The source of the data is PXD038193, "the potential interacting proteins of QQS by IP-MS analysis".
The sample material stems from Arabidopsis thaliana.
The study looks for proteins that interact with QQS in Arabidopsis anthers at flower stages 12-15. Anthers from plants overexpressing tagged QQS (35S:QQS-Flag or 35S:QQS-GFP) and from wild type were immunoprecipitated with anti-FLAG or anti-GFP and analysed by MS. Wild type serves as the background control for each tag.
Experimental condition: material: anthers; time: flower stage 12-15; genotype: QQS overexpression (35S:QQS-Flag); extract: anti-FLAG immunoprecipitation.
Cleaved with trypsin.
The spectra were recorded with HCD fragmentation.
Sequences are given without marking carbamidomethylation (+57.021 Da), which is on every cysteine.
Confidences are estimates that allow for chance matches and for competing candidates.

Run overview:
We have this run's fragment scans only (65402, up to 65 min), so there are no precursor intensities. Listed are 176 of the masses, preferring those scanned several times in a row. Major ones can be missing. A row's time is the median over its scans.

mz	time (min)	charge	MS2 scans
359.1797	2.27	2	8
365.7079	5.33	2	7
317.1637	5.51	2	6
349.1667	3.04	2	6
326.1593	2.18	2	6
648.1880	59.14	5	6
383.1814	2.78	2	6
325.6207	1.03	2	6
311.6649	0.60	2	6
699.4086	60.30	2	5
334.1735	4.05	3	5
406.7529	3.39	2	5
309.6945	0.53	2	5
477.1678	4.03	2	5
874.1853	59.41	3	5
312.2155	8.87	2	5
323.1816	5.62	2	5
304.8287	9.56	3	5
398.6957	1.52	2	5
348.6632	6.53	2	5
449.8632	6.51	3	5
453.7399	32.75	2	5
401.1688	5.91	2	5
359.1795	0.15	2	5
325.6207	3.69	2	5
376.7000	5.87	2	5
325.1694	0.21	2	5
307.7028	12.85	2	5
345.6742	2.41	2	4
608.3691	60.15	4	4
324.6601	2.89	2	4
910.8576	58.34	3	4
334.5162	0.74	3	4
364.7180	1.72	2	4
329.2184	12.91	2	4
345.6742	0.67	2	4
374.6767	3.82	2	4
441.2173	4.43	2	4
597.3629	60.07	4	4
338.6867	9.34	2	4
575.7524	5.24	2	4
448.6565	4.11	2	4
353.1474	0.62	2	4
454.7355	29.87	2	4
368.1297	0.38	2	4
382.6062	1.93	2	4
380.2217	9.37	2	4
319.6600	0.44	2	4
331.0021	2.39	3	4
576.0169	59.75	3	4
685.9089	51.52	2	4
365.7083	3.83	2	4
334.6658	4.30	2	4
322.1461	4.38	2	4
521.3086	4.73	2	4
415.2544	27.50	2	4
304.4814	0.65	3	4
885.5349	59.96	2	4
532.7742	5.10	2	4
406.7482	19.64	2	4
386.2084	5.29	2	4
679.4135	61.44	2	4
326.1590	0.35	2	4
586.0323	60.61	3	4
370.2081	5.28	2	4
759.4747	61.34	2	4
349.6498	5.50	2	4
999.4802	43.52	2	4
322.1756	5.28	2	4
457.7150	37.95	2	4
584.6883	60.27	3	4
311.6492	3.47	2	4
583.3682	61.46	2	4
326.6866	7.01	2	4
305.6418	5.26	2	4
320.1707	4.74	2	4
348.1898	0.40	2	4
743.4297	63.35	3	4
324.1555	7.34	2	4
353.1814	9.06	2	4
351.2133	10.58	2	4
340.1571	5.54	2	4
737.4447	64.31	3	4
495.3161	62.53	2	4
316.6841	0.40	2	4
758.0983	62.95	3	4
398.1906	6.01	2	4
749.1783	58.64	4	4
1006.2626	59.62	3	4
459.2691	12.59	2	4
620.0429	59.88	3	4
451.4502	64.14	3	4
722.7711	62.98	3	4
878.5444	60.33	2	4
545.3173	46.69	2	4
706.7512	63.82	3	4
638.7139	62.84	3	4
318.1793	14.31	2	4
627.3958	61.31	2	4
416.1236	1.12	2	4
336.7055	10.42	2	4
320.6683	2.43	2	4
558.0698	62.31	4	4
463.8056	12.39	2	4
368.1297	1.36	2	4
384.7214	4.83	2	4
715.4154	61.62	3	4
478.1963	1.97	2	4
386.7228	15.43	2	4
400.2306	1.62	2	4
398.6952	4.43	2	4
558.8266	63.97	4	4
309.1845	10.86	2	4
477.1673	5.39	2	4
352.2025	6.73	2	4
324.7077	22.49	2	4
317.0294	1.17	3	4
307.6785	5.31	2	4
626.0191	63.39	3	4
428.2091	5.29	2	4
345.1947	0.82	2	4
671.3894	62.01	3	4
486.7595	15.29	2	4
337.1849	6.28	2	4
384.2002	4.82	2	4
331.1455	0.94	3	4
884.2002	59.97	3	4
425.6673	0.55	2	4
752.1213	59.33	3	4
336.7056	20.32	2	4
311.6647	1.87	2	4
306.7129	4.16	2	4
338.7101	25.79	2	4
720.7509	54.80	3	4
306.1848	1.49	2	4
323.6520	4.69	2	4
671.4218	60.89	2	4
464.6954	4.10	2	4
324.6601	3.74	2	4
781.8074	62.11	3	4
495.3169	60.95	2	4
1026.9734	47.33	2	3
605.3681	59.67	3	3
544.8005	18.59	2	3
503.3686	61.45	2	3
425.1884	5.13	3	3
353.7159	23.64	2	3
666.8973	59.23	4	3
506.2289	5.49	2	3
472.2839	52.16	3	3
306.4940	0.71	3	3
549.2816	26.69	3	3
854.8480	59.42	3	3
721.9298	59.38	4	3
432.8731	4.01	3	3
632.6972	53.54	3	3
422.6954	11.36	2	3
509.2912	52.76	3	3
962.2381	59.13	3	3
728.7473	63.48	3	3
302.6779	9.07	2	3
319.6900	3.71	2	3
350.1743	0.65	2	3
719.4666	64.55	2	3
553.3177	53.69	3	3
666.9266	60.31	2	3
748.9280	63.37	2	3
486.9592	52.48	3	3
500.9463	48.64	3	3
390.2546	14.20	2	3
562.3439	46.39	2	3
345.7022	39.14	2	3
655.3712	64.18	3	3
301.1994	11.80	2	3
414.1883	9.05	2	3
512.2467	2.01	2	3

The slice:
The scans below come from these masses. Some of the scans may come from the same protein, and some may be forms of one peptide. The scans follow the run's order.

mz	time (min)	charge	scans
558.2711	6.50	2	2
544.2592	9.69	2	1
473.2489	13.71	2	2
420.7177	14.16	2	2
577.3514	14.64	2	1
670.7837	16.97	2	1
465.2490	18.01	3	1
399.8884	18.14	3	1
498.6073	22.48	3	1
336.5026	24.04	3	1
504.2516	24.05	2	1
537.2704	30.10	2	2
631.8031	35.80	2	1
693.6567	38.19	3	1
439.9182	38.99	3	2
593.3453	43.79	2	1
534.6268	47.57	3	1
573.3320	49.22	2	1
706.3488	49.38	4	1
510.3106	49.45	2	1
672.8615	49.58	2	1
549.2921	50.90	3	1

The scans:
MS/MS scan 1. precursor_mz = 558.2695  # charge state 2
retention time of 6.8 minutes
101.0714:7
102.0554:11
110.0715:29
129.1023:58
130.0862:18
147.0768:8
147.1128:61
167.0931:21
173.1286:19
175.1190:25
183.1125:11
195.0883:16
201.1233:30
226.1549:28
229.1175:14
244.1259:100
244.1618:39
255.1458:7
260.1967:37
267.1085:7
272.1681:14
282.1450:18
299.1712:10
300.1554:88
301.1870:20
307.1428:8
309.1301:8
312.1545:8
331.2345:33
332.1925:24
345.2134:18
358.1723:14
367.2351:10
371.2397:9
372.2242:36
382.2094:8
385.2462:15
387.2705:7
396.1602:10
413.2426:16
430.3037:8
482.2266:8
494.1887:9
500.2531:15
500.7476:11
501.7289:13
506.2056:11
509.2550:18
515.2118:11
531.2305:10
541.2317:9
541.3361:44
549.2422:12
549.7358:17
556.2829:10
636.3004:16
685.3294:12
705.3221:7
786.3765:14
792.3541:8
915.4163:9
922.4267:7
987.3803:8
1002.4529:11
Candidate peptides:
1. LSETEASNHK	99%
Peak annotations: [(147.1128, "y1"), (556.2829, "y5"), (685.3294, "y6"), (786.3765, "y7"), (915.4163, "y8"), (1002.4529, "y9"), (501.7289, "y9++"), (201.1233, "b2"), (129.1023, "y1-H2O"), (130.0862, "y1-NH3"), (183.1125, "b2-H2O"), (312.1545, "b3-H2O"), (173.1286, "a2"), (102.0554, "immonium E"), (110.0715, "immonium H")]

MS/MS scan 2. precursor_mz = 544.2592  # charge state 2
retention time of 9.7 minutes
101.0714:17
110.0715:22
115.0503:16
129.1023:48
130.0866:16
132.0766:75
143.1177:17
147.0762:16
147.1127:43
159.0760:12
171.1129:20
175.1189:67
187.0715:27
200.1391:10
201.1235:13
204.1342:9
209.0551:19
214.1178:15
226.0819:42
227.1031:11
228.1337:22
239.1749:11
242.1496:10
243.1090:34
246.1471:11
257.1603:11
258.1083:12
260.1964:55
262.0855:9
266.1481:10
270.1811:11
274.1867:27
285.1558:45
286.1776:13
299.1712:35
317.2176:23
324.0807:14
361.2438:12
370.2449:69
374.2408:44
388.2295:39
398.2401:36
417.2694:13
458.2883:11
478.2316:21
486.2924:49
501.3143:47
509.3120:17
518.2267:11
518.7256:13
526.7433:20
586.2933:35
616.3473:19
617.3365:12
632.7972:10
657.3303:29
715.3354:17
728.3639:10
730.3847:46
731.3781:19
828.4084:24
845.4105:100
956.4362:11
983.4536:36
Candidate peptides:
1. NQDNDLNVR	99%
Peak annotations: [(175.1189, "y1"), (274.1867, "y2"), (388.2295, "y3"), (501.3143, "y4"), (616.3473, "y5"), (730.3847, "y6"), (845.4105, "y7"), (243.1090, "b2"), (257.1603, "y2-NH3"), (956.4362, "y8-NH3"), (478.2316, "y8-H2O++"), (226.0819, "b2-NH3"), (101.0714, "immonium Q")]

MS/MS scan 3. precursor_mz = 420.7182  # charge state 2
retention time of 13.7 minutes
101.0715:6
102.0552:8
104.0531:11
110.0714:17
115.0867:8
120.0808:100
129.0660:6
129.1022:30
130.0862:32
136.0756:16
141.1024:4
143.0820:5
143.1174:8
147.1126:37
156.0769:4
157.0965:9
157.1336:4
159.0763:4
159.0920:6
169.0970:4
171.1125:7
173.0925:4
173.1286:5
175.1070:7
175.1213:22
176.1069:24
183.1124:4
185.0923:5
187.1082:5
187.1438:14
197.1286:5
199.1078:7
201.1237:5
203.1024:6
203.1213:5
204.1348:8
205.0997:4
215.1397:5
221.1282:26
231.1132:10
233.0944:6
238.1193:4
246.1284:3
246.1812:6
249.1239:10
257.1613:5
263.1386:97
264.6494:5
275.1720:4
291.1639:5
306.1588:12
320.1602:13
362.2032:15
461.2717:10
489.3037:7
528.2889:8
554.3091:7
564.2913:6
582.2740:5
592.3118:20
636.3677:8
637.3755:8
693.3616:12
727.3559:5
Candidate peptides:
1. FTMVSQK	95%
Peak annotations: [(147.1126, "y1"), (275.1720, "y2"), (362.2032, "y3"), (461.2717, "y4"), (592.3118, "y5"), (693.3616, "y6"), (249.1239, "b2"), (129.1022, "y1-H2O"), (130.0862, "y1-NH3"), (257.1613, "y2-H2O"), (231.1132, "b2-H2O"), (221.1282, "a2"), (101.0715, "immonium Q"), (104.0531, "immonium M"), (120.0808, "immonium F")]

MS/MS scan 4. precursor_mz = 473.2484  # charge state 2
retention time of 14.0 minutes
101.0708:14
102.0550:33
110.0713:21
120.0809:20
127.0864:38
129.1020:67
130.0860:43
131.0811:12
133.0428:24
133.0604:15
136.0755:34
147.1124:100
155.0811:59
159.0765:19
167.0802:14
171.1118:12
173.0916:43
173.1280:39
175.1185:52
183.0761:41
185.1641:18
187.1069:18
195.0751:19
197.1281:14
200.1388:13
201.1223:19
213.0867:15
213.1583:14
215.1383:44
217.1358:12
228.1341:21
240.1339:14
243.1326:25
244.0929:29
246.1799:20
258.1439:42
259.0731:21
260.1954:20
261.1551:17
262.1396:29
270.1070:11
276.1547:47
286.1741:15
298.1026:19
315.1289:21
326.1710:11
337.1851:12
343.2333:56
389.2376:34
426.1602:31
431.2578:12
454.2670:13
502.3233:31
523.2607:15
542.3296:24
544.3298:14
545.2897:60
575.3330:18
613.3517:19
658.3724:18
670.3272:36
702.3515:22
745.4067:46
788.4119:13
Candidate peptides:
1. EASLSDPVK	99%
Peak annotations: [(147.1124, "y1"), (246.1799, "y2"), (343.2333, "y3"), (545.2897, "y5"), (658.3724, "y6"), (745.4067, "y7"), (129.1020, "y1-H2O"), (130.0860, "y1-NH3"), (183.0761, "b2-H2O"), (270.1070, "b3-H2O"), (102.0550, "a1"), (173.0916, "a2")]

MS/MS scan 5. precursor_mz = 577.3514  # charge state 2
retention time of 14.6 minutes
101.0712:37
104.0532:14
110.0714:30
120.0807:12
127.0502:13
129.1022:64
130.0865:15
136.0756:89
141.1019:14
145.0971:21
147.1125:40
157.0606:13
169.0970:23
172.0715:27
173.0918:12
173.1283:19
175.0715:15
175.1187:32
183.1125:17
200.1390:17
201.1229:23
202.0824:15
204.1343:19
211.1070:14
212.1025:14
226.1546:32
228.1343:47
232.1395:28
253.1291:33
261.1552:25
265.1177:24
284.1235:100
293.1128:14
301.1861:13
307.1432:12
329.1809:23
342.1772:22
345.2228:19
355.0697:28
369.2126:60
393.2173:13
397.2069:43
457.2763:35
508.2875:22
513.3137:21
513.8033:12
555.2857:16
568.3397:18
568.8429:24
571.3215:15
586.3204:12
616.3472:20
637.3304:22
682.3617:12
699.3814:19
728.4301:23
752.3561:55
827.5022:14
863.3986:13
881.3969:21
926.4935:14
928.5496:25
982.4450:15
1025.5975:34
Candidate peptides:
1. KPTVSVIQGPK	80%
Peak annotations: [(147.1125, "y1"), (301.1861, "y3"), (728.4301, "y7"), (827.5022, "y8"), (928.5496, "y9"), (1025.5975, "y10"), (226.1546, "b2"), (129.1022, "y1-H2O"), (130.0865, "y1-NH3"), (568.3397, "parent-H2O++"), (101.0712, "immonium Q"), (568.8429, "parent-H2O++ isotope")]

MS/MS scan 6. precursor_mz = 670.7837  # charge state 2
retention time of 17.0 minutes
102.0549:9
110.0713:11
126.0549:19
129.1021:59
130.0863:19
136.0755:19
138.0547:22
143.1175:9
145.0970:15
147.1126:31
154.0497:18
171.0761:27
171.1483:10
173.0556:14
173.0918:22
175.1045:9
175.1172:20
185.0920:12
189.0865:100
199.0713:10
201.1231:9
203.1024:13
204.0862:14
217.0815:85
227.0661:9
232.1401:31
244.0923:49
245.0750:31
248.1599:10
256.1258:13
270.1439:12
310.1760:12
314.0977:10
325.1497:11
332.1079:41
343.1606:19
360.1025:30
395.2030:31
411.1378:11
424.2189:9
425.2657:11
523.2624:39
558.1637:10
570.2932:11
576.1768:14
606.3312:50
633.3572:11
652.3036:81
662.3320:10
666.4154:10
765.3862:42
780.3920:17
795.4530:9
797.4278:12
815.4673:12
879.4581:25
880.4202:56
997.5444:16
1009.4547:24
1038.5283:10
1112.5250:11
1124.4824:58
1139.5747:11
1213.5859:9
Candidate peptides:
1. SEDEDIEQYGR	99%
Peak annotations: [(175.1172, "y1"), (232.1401, "y2"), (395.2030, "y3"), (523.2624, "y4"), (652.3036, "y5"), (765.3862, "y6"), (880.4202, "y7"), (1009.4547, "y8"), (1124.4824, "y9"), (217.0815, "b2"), (332.1079, "b3"), (576.1768, "b5"), (199.0713, "b2-H2O"), (314.0977, "b3-H2O"), (558.1637, "b5-H2O"), (189.0865, "a2"), (227.0661, "int(ED-H2O)"), (245.0750, "int(ED)"), (360.1025, "int(DED)"), (102.0549, "immonium E"), (136.0755, "immonium Y")]
Apparently also in the isolation window: DGAVSLSANHLQK (2+), giving y1 147.1126, b2 173.0556, b3 244.0923, b4 343.1606, y7 797.4278, y9 997.5444

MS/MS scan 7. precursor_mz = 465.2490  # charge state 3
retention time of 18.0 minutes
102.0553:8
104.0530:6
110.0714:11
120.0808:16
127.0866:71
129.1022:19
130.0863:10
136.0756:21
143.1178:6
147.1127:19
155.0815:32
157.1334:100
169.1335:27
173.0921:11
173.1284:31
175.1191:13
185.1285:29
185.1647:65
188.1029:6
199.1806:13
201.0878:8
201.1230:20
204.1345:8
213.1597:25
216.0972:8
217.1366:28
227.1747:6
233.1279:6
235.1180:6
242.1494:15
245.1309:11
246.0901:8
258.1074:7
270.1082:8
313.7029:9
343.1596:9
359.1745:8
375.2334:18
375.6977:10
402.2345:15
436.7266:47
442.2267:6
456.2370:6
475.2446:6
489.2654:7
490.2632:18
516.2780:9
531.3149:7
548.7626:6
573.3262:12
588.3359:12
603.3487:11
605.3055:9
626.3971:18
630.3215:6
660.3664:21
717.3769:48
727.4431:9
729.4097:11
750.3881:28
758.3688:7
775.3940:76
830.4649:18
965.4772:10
Candidate peptides:
1. AILMNTPHNPTGK	99%
Peak annotations: [(147.1127, "y1"), (204.1345, "y2"), (402.2345, "y4"), (516.2780, "y5"), (750.3881, "y7"), (375.6977, "y7++"), (965.4772, "y9"), (548.7626, "y10++"), (605.3055, "y11++"), (185.1285, "b2"), (129.1022, "y1-H2O"), (130.0863, "y1-NH3"), (157.1334, "a2"), (359.1745, "int(LMN)"), (104.0530, "immonium M"), (110.0714, "immonium H")]

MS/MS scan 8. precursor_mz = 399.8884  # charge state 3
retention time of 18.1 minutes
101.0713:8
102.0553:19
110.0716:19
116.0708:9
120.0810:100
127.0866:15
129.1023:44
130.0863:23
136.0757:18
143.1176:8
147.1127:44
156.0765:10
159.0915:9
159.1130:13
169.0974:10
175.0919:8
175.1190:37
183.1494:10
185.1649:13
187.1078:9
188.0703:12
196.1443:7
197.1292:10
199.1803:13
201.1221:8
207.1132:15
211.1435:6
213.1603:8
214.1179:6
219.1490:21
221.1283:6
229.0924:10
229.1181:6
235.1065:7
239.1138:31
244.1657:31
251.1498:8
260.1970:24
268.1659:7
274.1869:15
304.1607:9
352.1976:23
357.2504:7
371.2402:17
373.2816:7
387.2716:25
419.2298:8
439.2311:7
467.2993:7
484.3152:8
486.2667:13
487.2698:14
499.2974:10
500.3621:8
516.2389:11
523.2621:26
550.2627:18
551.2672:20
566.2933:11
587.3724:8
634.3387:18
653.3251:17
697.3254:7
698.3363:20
Candidate peptides:
1. THISEEQILK	99%
Peak annotations: [(147.1127, "y1"), (260.1970, "y2"), (373.2816, "y3"), (239.1138, "b2"), (352.1976, "b3"), (439.2311, "b4"), (129.1023, "y1-H2O"), (130.0863, "y1-NH3"), (484.3152, "y4-NH3"), (550.2627, "b5-H2O"), (101.0713, "immonium Q"), (102.0553, "immonium E"), (110.0716, "immonium H")]

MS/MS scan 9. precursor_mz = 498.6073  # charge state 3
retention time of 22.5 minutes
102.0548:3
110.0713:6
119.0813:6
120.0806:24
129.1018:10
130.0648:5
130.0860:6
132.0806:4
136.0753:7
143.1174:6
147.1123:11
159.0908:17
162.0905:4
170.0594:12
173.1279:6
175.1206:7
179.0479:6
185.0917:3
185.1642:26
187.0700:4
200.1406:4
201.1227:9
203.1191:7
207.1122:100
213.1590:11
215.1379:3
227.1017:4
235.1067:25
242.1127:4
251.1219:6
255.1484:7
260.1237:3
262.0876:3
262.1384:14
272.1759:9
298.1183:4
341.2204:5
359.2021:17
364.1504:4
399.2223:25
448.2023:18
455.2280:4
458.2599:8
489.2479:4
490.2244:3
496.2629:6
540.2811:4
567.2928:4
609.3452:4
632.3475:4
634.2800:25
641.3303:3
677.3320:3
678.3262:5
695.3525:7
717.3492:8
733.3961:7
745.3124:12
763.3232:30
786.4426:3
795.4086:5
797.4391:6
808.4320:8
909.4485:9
Candidate peptides:
1. VLTTGINGELHPSR	99%
Peak annotations: [(175.1206, "y1"), (359.2021, "y3"), (496.2629, "y4"), (609.3452, "y5"), (795.4086, "y7"), (909.4485, "y8"), (455.2280, "y8++"), (540.2811, "y10++"), (641.3303, "y12++"), (213.1590, "b2"), (185.1642, "a2"), (102.0548, "immonium E"), (110.0713, "immonium H")]

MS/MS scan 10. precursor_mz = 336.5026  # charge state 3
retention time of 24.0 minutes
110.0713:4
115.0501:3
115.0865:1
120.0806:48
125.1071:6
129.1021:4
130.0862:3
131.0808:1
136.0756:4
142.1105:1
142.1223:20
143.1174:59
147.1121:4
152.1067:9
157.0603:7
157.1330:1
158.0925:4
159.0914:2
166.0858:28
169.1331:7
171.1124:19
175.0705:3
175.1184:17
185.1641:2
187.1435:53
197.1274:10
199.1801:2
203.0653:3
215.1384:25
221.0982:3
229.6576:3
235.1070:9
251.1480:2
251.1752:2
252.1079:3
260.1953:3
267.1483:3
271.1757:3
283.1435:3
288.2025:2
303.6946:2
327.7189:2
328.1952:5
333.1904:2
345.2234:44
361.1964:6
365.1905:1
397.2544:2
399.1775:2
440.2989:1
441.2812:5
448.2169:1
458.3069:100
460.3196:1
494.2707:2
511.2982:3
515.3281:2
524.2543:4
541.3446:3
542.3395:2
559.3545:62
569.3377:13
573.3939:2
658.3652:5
Candidate peptides:
1. SDFFNHLK	90%
Peak annotations: [(147.1121, "y1"), (260.1953, "y2"), (397.2544, "y3"), (511.2982, "y4"), (658.3652, "y5"), (203.0653, "b2"), (129.1021, "y1-H2O"), (130.0862, "y1-NH3"), (494.2707, "y4-NH3"), (175.0705, "a2"), (110.0713, "immonium H"), (120.0806, "immonium F")]

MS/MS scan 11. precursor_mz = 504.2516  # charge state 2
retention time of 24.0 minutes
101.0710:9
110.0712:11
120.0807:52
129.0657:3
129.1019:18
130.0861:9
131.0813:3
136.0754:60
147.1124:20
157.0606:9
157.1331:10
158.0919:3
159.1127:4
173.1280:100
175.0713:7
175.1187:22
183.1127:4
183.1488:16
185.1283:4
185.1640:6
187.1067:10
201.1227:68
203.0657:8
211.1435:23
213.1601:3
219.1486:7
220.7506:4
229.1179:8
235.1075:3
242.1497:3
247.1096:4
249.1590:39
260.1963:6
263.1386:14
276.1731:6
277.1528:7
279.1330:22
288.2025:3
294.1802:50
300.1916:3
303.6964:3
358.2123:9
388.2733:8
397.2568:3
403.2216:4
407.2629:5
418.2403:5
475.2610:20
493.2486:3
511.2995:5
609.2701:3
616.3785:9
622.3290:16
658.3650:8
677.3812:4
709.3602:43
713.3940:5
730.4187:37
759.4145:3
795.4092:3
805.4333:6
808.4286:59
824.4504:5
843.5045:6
Same neutral mass as scan 10, at another charge and at about the same time. Recurring here: scan 10's b2, y1, y2, y3, y4 and y5.
Candidate peptides:
1. SDFFNHLK	99%
Peak annotations: [(147.1124, "y1"), (260.1963, "y2"), (397.2568, "y3"), (511.2995, "y4"), (658.3650, "y5"), (805.4333, "y6"), (403.2216, "y6++"), (203.0657, "b2"), (129.1019, "y1-H2O"), (130.0861, "y1-NH3"), (175.0713, "a2"), (110.0712, "immonium H"), (120.0807, "immonium F")]

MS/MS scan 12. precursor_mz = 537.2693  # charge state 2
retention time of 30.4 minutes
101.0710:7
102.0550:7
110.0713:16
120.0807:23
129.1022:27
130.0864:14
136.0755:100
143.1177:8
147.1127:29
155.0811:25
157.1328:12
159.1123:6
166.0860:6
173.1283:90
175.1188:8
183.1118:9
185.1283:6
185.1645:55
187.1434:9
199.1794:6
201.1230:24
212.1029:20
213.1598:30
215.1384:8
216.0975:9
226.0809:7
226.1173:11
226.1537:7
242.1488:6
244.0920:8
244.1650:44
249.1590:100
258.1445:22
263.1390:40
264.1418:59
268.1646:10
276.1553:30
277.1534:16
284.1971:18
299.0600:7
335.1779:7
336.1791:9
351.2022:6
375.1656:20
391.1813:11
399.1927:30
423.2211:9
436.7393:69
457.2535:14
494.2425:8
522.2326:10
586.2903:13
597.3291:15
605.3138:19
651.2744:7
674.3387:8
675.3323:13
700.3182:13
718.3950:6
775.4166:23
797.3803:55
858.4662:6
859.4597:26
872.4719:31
Candidate peptides:
1. YIPNYFEK	99%
Peak annotations: [(147.1127, "y1"), (276.1553, "y2"), (423.2211, "y3"), (586.2903, "y4"), (700.3182, "y5"), (797.3803, "y6"), (399.1927, "y6++"), (277.1534, "b2"), (129.1022, "y1-H2O"), (130.0864, "y1-NH3"), (258.1445, "y2-H2O"), (249.1590, "a2"), (375.1656, "int(PNY)"), (522.2326, "int(PNYF)"), (651.2744, "int(PNYFE)"), (102.0550, "immonium E"), (120.0807, "immonium F"), (136.0755, "immonium Y")]

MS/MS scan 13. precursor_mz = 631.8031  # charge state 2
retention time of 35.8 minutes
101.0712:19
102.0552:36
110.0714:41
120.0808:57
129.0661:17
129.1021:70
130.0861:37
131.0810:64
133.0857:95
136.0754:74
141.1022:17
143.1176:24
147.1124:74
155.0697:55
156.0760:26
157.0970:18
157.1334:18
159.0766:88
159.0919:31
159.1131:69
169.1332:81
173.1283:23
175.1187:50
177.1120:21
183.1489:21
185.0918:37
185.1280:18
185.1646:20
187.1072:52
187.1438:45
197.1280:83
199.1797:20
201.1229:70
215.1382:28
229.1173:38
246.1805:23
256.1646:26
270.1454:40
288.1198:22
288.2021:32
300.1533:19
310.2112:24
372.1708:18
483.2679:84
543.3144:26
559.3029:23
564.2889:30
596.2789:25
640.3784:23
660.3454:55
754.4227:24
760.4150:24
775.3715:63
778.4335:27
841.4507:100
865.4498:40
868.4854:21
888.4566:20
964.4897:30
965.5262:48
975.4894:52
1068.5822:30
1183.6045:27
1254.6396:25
Candidate peptides:
1. SAESLDGWEIR	99%
Peak annotations: [(175.1187, "y1"), (288.2021, "y2"), (660.3454, "y5"), (775.3715, "y6"), (888.4566, "y7"), (975.4894, "y8"), (159.0766, "b2"), (288.1198, "b3"), (131.0810, "a2"), (102.0552, "immonium E"), (159.0919, "immonium W")]
Apparently also in the isolation window: VSTLAAQHGVPVIADGGISNSGHIVK (4+), giving y1 147.1124, b2 187.1072, y2 246.1805, b6 543.3144, y6 640.3784, y7 754.4227, y8 841.4507, b9 865.4498, y11 1068.5822, y12 1183.6045, y13 1254.6396

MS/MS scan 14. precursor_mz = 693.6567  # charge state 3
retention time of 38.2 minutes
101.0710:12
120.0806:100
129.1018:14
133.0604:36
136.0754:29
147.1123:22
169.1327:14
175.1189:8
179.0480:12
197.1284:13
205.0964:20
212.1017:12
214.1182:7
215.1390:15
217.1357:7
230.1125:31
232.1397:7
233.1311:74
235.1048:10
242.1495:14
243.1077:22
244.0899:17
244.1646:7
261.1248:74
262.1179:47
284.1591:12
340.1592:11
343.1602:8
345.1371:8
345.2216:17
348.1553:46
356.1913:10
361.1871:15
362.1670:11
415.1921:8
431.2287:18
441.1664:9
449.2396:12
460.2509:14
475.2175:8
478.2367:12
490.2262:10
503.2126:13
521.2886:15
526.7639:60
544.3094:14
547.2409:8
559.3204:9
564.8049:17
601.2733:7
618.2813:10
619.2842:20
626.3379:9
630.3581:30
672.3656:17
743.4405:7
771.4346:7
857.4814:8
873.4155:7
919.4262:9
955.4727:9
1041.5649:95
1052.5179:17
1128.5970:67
Candidate peptides:
1. LQNPNDPSFFNCDAALQK	60%
Peak annotations: [(147.1123, "y1"), (919.4262, "y8"), (242.1495, "b2"), (356.1913, "b3"), (129.1018, "y1-H2O"), (101.0710, "immonium Q"), (120.0806, "immonium F")]

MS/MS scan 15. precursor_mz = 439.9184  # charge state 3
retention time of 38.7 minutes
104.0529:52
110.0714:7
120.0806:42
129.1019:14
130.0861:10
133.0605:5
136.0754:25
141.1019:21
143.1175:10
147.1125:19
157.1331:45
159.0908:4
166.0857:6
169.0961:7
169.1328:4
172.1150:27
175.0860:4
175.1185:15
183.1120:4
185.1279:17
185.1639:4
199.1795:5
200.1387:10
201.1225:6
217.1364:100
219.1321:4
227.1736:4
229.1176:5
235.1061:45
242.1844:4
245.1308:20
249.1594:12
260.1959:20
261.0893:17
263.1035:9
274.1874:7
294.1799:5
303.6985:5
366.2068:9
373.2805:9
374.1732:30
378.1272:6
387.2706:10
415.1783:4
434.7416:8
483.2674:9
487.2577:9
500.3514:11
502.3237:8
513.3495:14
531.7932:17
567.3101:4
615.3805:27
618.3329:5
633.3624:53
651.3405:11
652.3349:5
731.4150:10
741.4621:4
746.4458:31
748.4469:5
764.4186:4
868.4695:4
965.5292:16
Candidate peptides:
1. AIAPPHLTWGVR	99%
Peak annotations: [(175.1185, "y1"), (274.1874, "y2"), (618.3329, "y5"), (731.4150, "y6"), (366.2068, "y6++"), (868.4695, "y7"), (434.7416, "y7++"), (965.5292, "y8"), (483.2674, "y8++"), (531.7932, "y9++"), (567.3101, "y10++"), (185.1279, "b2"), (157.1331, "a2"), (110.0714, "immonium H"), (159.0908, "immonium W")]

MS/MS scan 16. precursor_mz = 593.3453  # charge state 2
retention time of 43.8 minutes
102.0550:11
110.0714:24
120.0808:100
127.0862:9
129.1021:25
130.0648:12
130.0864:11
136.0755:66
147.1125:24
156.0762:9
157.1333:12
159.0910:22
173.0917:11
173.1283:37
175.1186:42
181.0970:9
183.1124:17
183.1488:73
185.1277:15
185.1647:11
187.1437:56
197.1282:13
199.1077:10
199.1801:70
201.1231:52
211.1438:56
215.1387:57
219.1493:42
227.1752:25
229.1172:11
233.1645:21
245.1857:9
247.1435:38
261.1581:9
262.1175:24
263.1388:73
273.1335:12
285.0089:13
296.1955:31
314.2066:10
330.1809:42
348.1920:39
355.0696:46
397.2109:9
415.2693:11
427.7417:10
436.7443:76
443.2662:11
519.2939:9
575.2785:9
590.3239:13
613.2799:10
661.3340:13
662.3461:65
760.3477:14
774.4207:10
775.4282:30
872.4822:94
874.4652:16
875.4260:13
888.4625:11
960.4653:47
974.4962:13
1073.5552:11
Candidate peptides:
1. LSLPLGTTLDR	99%
Peak annotations: [(175.1186, "y1"), (662.3461, "y6"), (775.4282, "y7"), (872.4822, "y8"), (436.7443, "y8++"), (201.1231, "b2"), (314.2066, "b3"), (427.7417, "y8-H2O++"), (183.1124, "b2-H2O"), (296.1955, "b3-H2O"), (173.1283, "a2")]
Apparently also in the isolation window: ILSLFSESYK (2+), giving y1 147.1125, b2 227.1752, y5 613.2799, y6 760.3477, y8 960.4653, y9 1073.5552

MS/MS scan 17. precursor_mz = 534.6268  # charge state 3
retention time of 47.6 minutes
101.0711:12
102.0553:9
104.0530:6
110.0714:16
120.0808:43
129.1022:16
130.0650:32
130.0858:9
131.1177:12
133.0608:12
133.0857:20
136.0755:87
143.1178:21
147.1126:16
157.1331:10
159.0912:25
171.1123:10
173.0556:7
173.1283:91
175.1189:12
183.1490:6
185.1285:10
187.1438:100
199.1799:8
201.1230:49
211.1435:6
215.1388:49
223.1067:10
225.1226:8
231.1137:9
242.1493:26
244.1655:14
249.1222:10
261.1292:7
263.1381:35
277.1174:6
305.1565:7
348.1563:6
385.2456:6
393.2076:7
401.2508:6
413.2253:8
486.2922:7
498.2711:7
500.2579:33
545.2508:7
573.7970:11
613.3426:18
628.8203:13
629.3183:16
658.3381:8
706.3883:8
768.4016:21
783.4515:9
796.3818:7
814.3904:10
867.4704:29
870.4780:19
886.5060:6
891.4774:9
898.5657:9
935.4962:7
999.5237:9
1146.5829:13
Candidate peptides:
1. TLLQFESGLISHTR	99%
Peak annotations: [(175.1189, "y1"), (413.2253, "y3"), (500.2579, "y4"), (613.3426, "y5"), (783.4515, "y7"), (870.4780, "y8"), (999.5237, "y9"), (1146.5829, "y10"), (573.7970, "y10++"), (215.1388, "b2"), (628.8203, "y11-H2O++"), (629.3183, "y11-NH3++"), (187.1438, "a2"), (101.0711, "immonium Q"), (102.0553, "immonium E"), (110.0714, "immonium H"), (120.0808, "immonium F")]

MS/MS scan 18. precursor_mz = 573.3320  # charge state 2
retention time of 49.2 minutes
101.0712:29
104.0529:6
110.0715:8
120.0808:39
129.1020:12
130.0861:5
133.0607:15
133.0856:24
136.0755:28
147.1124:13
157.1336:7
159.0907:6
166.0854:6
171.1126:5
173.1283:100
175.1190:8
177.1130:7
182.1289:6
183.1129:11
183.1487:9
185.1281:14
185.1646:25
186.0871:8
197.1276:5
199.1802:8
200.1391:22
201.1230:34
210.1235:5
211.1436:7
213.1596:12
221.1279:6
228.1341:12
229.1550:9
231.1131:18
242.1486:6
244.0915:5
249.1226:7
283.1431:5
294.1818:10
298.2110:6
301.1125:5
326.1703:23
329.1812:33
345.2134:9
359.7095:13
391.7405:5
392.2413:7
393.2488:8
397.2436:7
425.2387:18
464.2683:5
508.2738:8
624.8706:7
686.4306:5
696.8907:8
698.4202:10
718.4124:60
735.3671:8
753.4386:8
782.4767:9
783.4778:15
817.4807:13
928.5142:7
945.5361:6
Candidate peptides:
1. SIQVPIDVFK	99%
Peak annotations: [(147.1124, "y1"), (294.1818, "y2"), (393.2488, "y3"), (508.2738, "y4"), (718.4124, "y6"), (359.7095, "y6++"), (817.4807, "y7"), (945.5361, "y8"), (201.1230, "b2"), (329.1812, "b3"), (129.1020, "y1-H2O"), (130.0861, "y1-NH3"), (928.5142, "y8-NH3"), (464.2683, "y8-H2O++"), (183.1129, "b2-H2O"), (173.1283, "a2"), (183.1487, "int(PI-CO)"), (197.1276, "int(VP)"), (200.1391, "int(QV-CO)"), (211.1436, "int(PI)"), (228.1341, "int(QV)"), (242.1486, "int(IQ)"), (326.1703, "int(PID)"), (425.2387, "int(VPID)"), (101.0712, "immonium Q"), (120.0808, "immonium F")]

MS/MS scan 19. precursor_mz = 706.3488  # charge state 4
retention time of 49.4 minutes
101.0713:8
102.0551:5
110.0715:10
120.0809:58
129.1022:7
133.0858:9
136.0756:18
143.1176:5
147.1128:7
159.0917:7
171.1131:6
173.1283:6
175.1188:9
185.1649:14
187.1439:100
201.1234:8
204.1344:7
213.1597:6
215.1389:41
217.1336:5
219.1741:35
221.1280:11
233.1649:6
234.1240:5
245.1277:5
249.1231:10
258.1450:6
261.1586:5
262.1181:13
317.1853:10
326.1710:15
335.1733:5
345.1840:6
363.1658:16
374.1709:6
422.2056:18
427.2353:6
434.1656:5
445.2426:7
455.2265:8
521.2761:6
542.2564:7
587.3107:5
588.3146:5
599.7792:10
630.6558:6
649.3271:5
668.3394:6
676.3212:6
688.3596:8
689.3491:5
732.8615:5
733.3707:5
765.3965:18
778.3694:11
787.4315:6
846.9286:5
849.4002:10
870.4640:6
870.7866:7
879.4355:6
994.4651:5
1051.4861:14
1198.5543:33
Candidate peptides:
1. ISGLVAAQEAANPFEYCDVVTTTTHK	90%
Peak annotations: [(147.1128, "y1"), (587.3107, "y5"), (688.3596, "y6"), (787.4315, "y7"), (849.4002, "y14++"), (201.1234, "b2"), (258.1450, "b3"), (129.1022, "y1-H2O"), (173.1283, "a2"), (101.0713, "immonium Q"), (102.0551, "immonium E"), (110.0715, "immonium H"), (120.0809, "immonium F"), (136.0756, "immonium Y")]

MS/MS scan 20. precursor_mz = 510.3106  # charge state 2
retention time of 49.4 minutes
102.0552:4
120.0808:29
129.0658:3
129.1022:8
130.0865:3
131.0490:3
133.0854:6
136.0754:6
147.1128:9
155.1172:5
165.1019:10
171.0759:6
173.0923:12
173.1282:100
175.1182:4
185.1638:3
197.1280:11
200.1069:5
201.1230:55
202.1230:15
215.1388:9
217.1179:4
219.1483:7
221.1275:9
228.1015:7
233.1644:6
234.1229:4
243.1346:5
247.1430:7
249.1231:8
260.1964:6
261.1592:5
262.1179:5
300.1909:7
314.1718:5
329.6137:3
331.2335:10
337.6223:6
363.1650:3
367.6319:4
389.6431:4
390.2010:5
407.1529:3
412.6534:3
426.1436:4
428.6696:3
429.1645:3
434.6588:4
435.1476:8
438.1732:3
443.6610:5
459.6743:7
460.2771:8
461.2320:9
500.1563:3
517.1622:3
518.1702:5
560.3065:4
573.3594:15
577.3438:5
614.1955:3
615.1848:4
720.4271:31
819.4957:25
Candidate peptides:
1. SLVFIEALK	99%
Peak annotations: [(147.1128, "y1"), (260.1964, "y2"), (331.2335, "y3"), (460.2771, "y4"), (573.3594, "y5"), (720.4271, "y6"), (819.4957, "y7"), (201.1230, "b2"), (300.1909, "b3"), (129.1022, "y1-H2O"), (130.0865, "y1-NH3"), (173.1282, "a2"), (215.1388, "int(IE-CO)"), (219.1483, "int(VF-CO)"), (233.1644, "int(FI-CO)"), (243.1346, "int(IE)"), (247.1430, "int(VF)"), (261.1592, "int(FI)"), (314.1718, "int(IEA)"), (390.2010, "int(FIE)"), (102.0552, "immonium E"), (120.0808, "immonium F")]

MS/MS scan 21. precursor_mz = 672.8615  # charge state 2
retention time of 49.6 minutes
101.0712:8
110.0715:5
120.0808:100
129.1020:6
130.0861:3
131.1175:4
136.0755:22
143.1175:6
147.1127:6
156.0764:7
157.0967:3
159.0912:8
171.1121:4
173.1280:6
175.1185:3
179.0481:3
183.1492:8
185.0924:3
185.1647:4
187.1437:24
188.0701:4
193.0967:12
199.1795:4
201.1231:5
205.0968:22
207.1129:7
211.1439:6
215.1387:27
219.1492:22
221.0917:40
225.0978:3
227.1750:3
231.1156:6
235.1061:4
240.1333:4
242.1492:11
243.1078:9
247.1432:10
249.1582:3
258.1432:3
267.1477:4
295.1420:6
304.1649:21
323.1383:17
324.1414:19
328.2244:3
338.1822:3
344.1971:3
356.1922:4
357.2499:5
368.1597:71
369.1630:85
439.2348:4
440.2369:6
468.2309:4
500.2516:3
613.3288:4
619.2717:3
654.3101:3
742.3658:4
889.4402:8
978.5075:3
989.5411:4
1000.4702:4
Compared with scan 17, the neutral mass is about 257.15 Da lighter. Shared peaks include that scan's b2. Moved by the same mass: scan 17's y3 to 156.0764 (y1 here), y4 to 243.1078 (y2 here), y5 to 356.1922 (y3 here), y8 to 613.3288 (y6 here), y9 to 742.3658 (y7 here).
Candidate peptides:
1. TLLQFESGLISH	95%
Peak annotations: [(156.0764, "y1"), (243.1078, "y2"), (356.1922, "y3"), (613.3288, "y6"), (742.3658, "y7"), (889.4402, "y8"), (215.1387, "b2"), (328.2244, "b3"), (225.0978, "y2-H2O"), (338.1822, "y3-H2O"), (1000.4702, "y9-NH3"), (500.2516, "y9-H2O++"), (187.1437, "a2"), (240.1333, "int(SGL-H2O)"), (258.1432, "int(SGL)"), (101.0712, "immonium Q"), (110.0715, "immonium H"), (120.0808, "immonium F")]

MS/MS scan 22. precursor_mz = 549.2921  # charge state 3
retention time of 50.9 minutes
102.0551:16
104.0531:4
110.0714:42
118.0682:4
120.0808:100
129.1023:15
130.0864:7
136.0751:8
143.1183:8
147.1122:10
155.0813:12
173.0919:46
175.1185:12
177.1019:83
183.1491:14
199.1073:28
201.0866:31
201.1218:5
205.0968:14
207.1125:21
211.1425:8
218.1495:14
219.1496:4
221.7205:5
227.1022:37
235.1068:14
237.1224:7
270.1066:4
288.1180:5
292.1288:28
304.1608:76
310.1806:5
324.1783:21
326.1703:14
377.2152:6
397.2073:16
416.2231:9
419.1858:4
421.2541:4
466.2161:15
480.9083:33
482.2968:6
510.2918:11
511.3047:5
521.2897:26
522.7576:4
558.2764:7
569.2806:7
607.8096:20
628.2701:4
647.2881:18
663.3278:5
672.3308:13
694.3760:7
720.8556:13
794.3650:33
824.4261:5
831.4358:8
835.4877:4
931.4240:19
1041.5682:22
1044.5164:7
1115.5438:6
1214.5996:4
Candidate peptides:
1. AESFGIPLHSLFEAK	99%
Peak annotations: [(147.1122, "y1"), (218.1495, "y2"), (694.3760, "y6"), (831.4358, "y7"), (416.2231, "y7++"), (1041.5682, "y9"), (521.2897, "y9++"), (201.0866, "b2"), (288.1180, "b3"), (129.1023, "y1-H2O"), (130.0864, "y1-NH3"), (201.1218, "y2-NH3"), (270.1066, "b3-H2O"), (173.0919, "a2"), (292.1288, "int(SFG)"), (102.0551, "immonium E"), (110.0714, "immonium H"), (120.0808, "immonium F")]
Apparently also in the isolation window: GFPEVALHFVEDER (3+), giving y1 175.1185, b2 205.0968, y2 304.1608, y3 419.1858, y6 794.3650, y7 931.4240, y9 1115.5438

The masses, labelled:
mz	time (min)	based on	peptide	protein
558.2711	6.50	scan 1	LSETEASNHK	SAE2
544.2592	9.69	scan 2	NQDNDLNVR	SAE2
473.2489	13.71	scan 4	EASLSDPVK	At1g75300 (Q9FRM1)
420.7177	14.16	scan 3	FTMVSQK	At5g14170
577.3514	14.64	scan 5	KPTVSVIQGPK (uncertain)	CLC2, if the peptide is right
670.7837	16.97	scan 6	SEDEDIEQYGR	SAE2
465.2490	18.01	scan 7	AILMNTPHNPTGK	DIS3-like exonuclease 2 (A0A7G2E6X0)
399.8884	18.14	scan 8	THISEEQILK	At1g75300 (Q9FRM1)
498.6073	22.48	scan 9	VLTTGINGELHPSR	PAL2
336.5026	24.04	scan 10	SDFFNHLK	CAP1
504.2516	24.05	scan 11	SDFFNHLK	CAP1
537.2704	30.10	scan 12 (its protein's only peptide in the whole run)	YIPNYFEK	At5g24840 (rests on one peptide)
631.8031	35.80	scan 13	SAESLDGWEIR	HCF173
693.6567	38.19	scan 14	LQNPNDPSFFNCDAALQK (uncertain)	At5g14170, if the peptide is right
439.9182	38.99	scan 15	AIAPPHLTWGVR	DIS3-like exonuclease 2 (A0A7G2E6X0)
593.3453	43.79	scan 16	LSLPLGTTLDR	HCF173
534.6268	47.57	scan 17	TLLQFESGLISHTR	At1g75300 (Q9FRM1)
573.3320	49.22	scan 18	SIQVPIDVFK	At1g75300 (Q9FRM1)
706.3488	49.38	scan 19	ISGLVAAQEAANPFEYCDVVTTTTHK	SHM4
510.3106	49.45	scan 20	SLVFIEALK	SAE2
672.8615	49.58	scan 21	TLLQFESGLISH	At1g75300 (Q9FRM1)
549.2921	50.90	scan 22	AESFGIPLHSLFEAK	SAE2

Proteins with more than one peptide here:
- Scans 1, 2, 6, 20 and 22: 5 peptides of SUMO-activating enzyme subunit 2 (SAE2, Q9SJT1). These scans cover residues 197-205, 223-233, 313-321, 355-369 and 661-670 of its 700 residues.
- Scans 4, 8, 17, 18 and 21: 5 peptides of At1g75300 (At1g75300, Q9FRM1). These scans cover residues 38-46, 163-176 and 258-277 of its 322 residues.
- Scans 7 and 15: 2 peptides of DIS3-like exonuclease 2 (AT9943_LOCUS5762, A0A7G2E6X0). These scans cover residues 1268-1280 and 1349-1360 of its 1493 residues.
- Scans 13 and 16: 2 peptides of Protein HIGH CHLOROPHYLL FLUORESCENCE PHENOTYPE 173, chloroplastic (HCF173, Q8W4D6). These scans cover residues 287-297 and 345-355 of its 598 residues.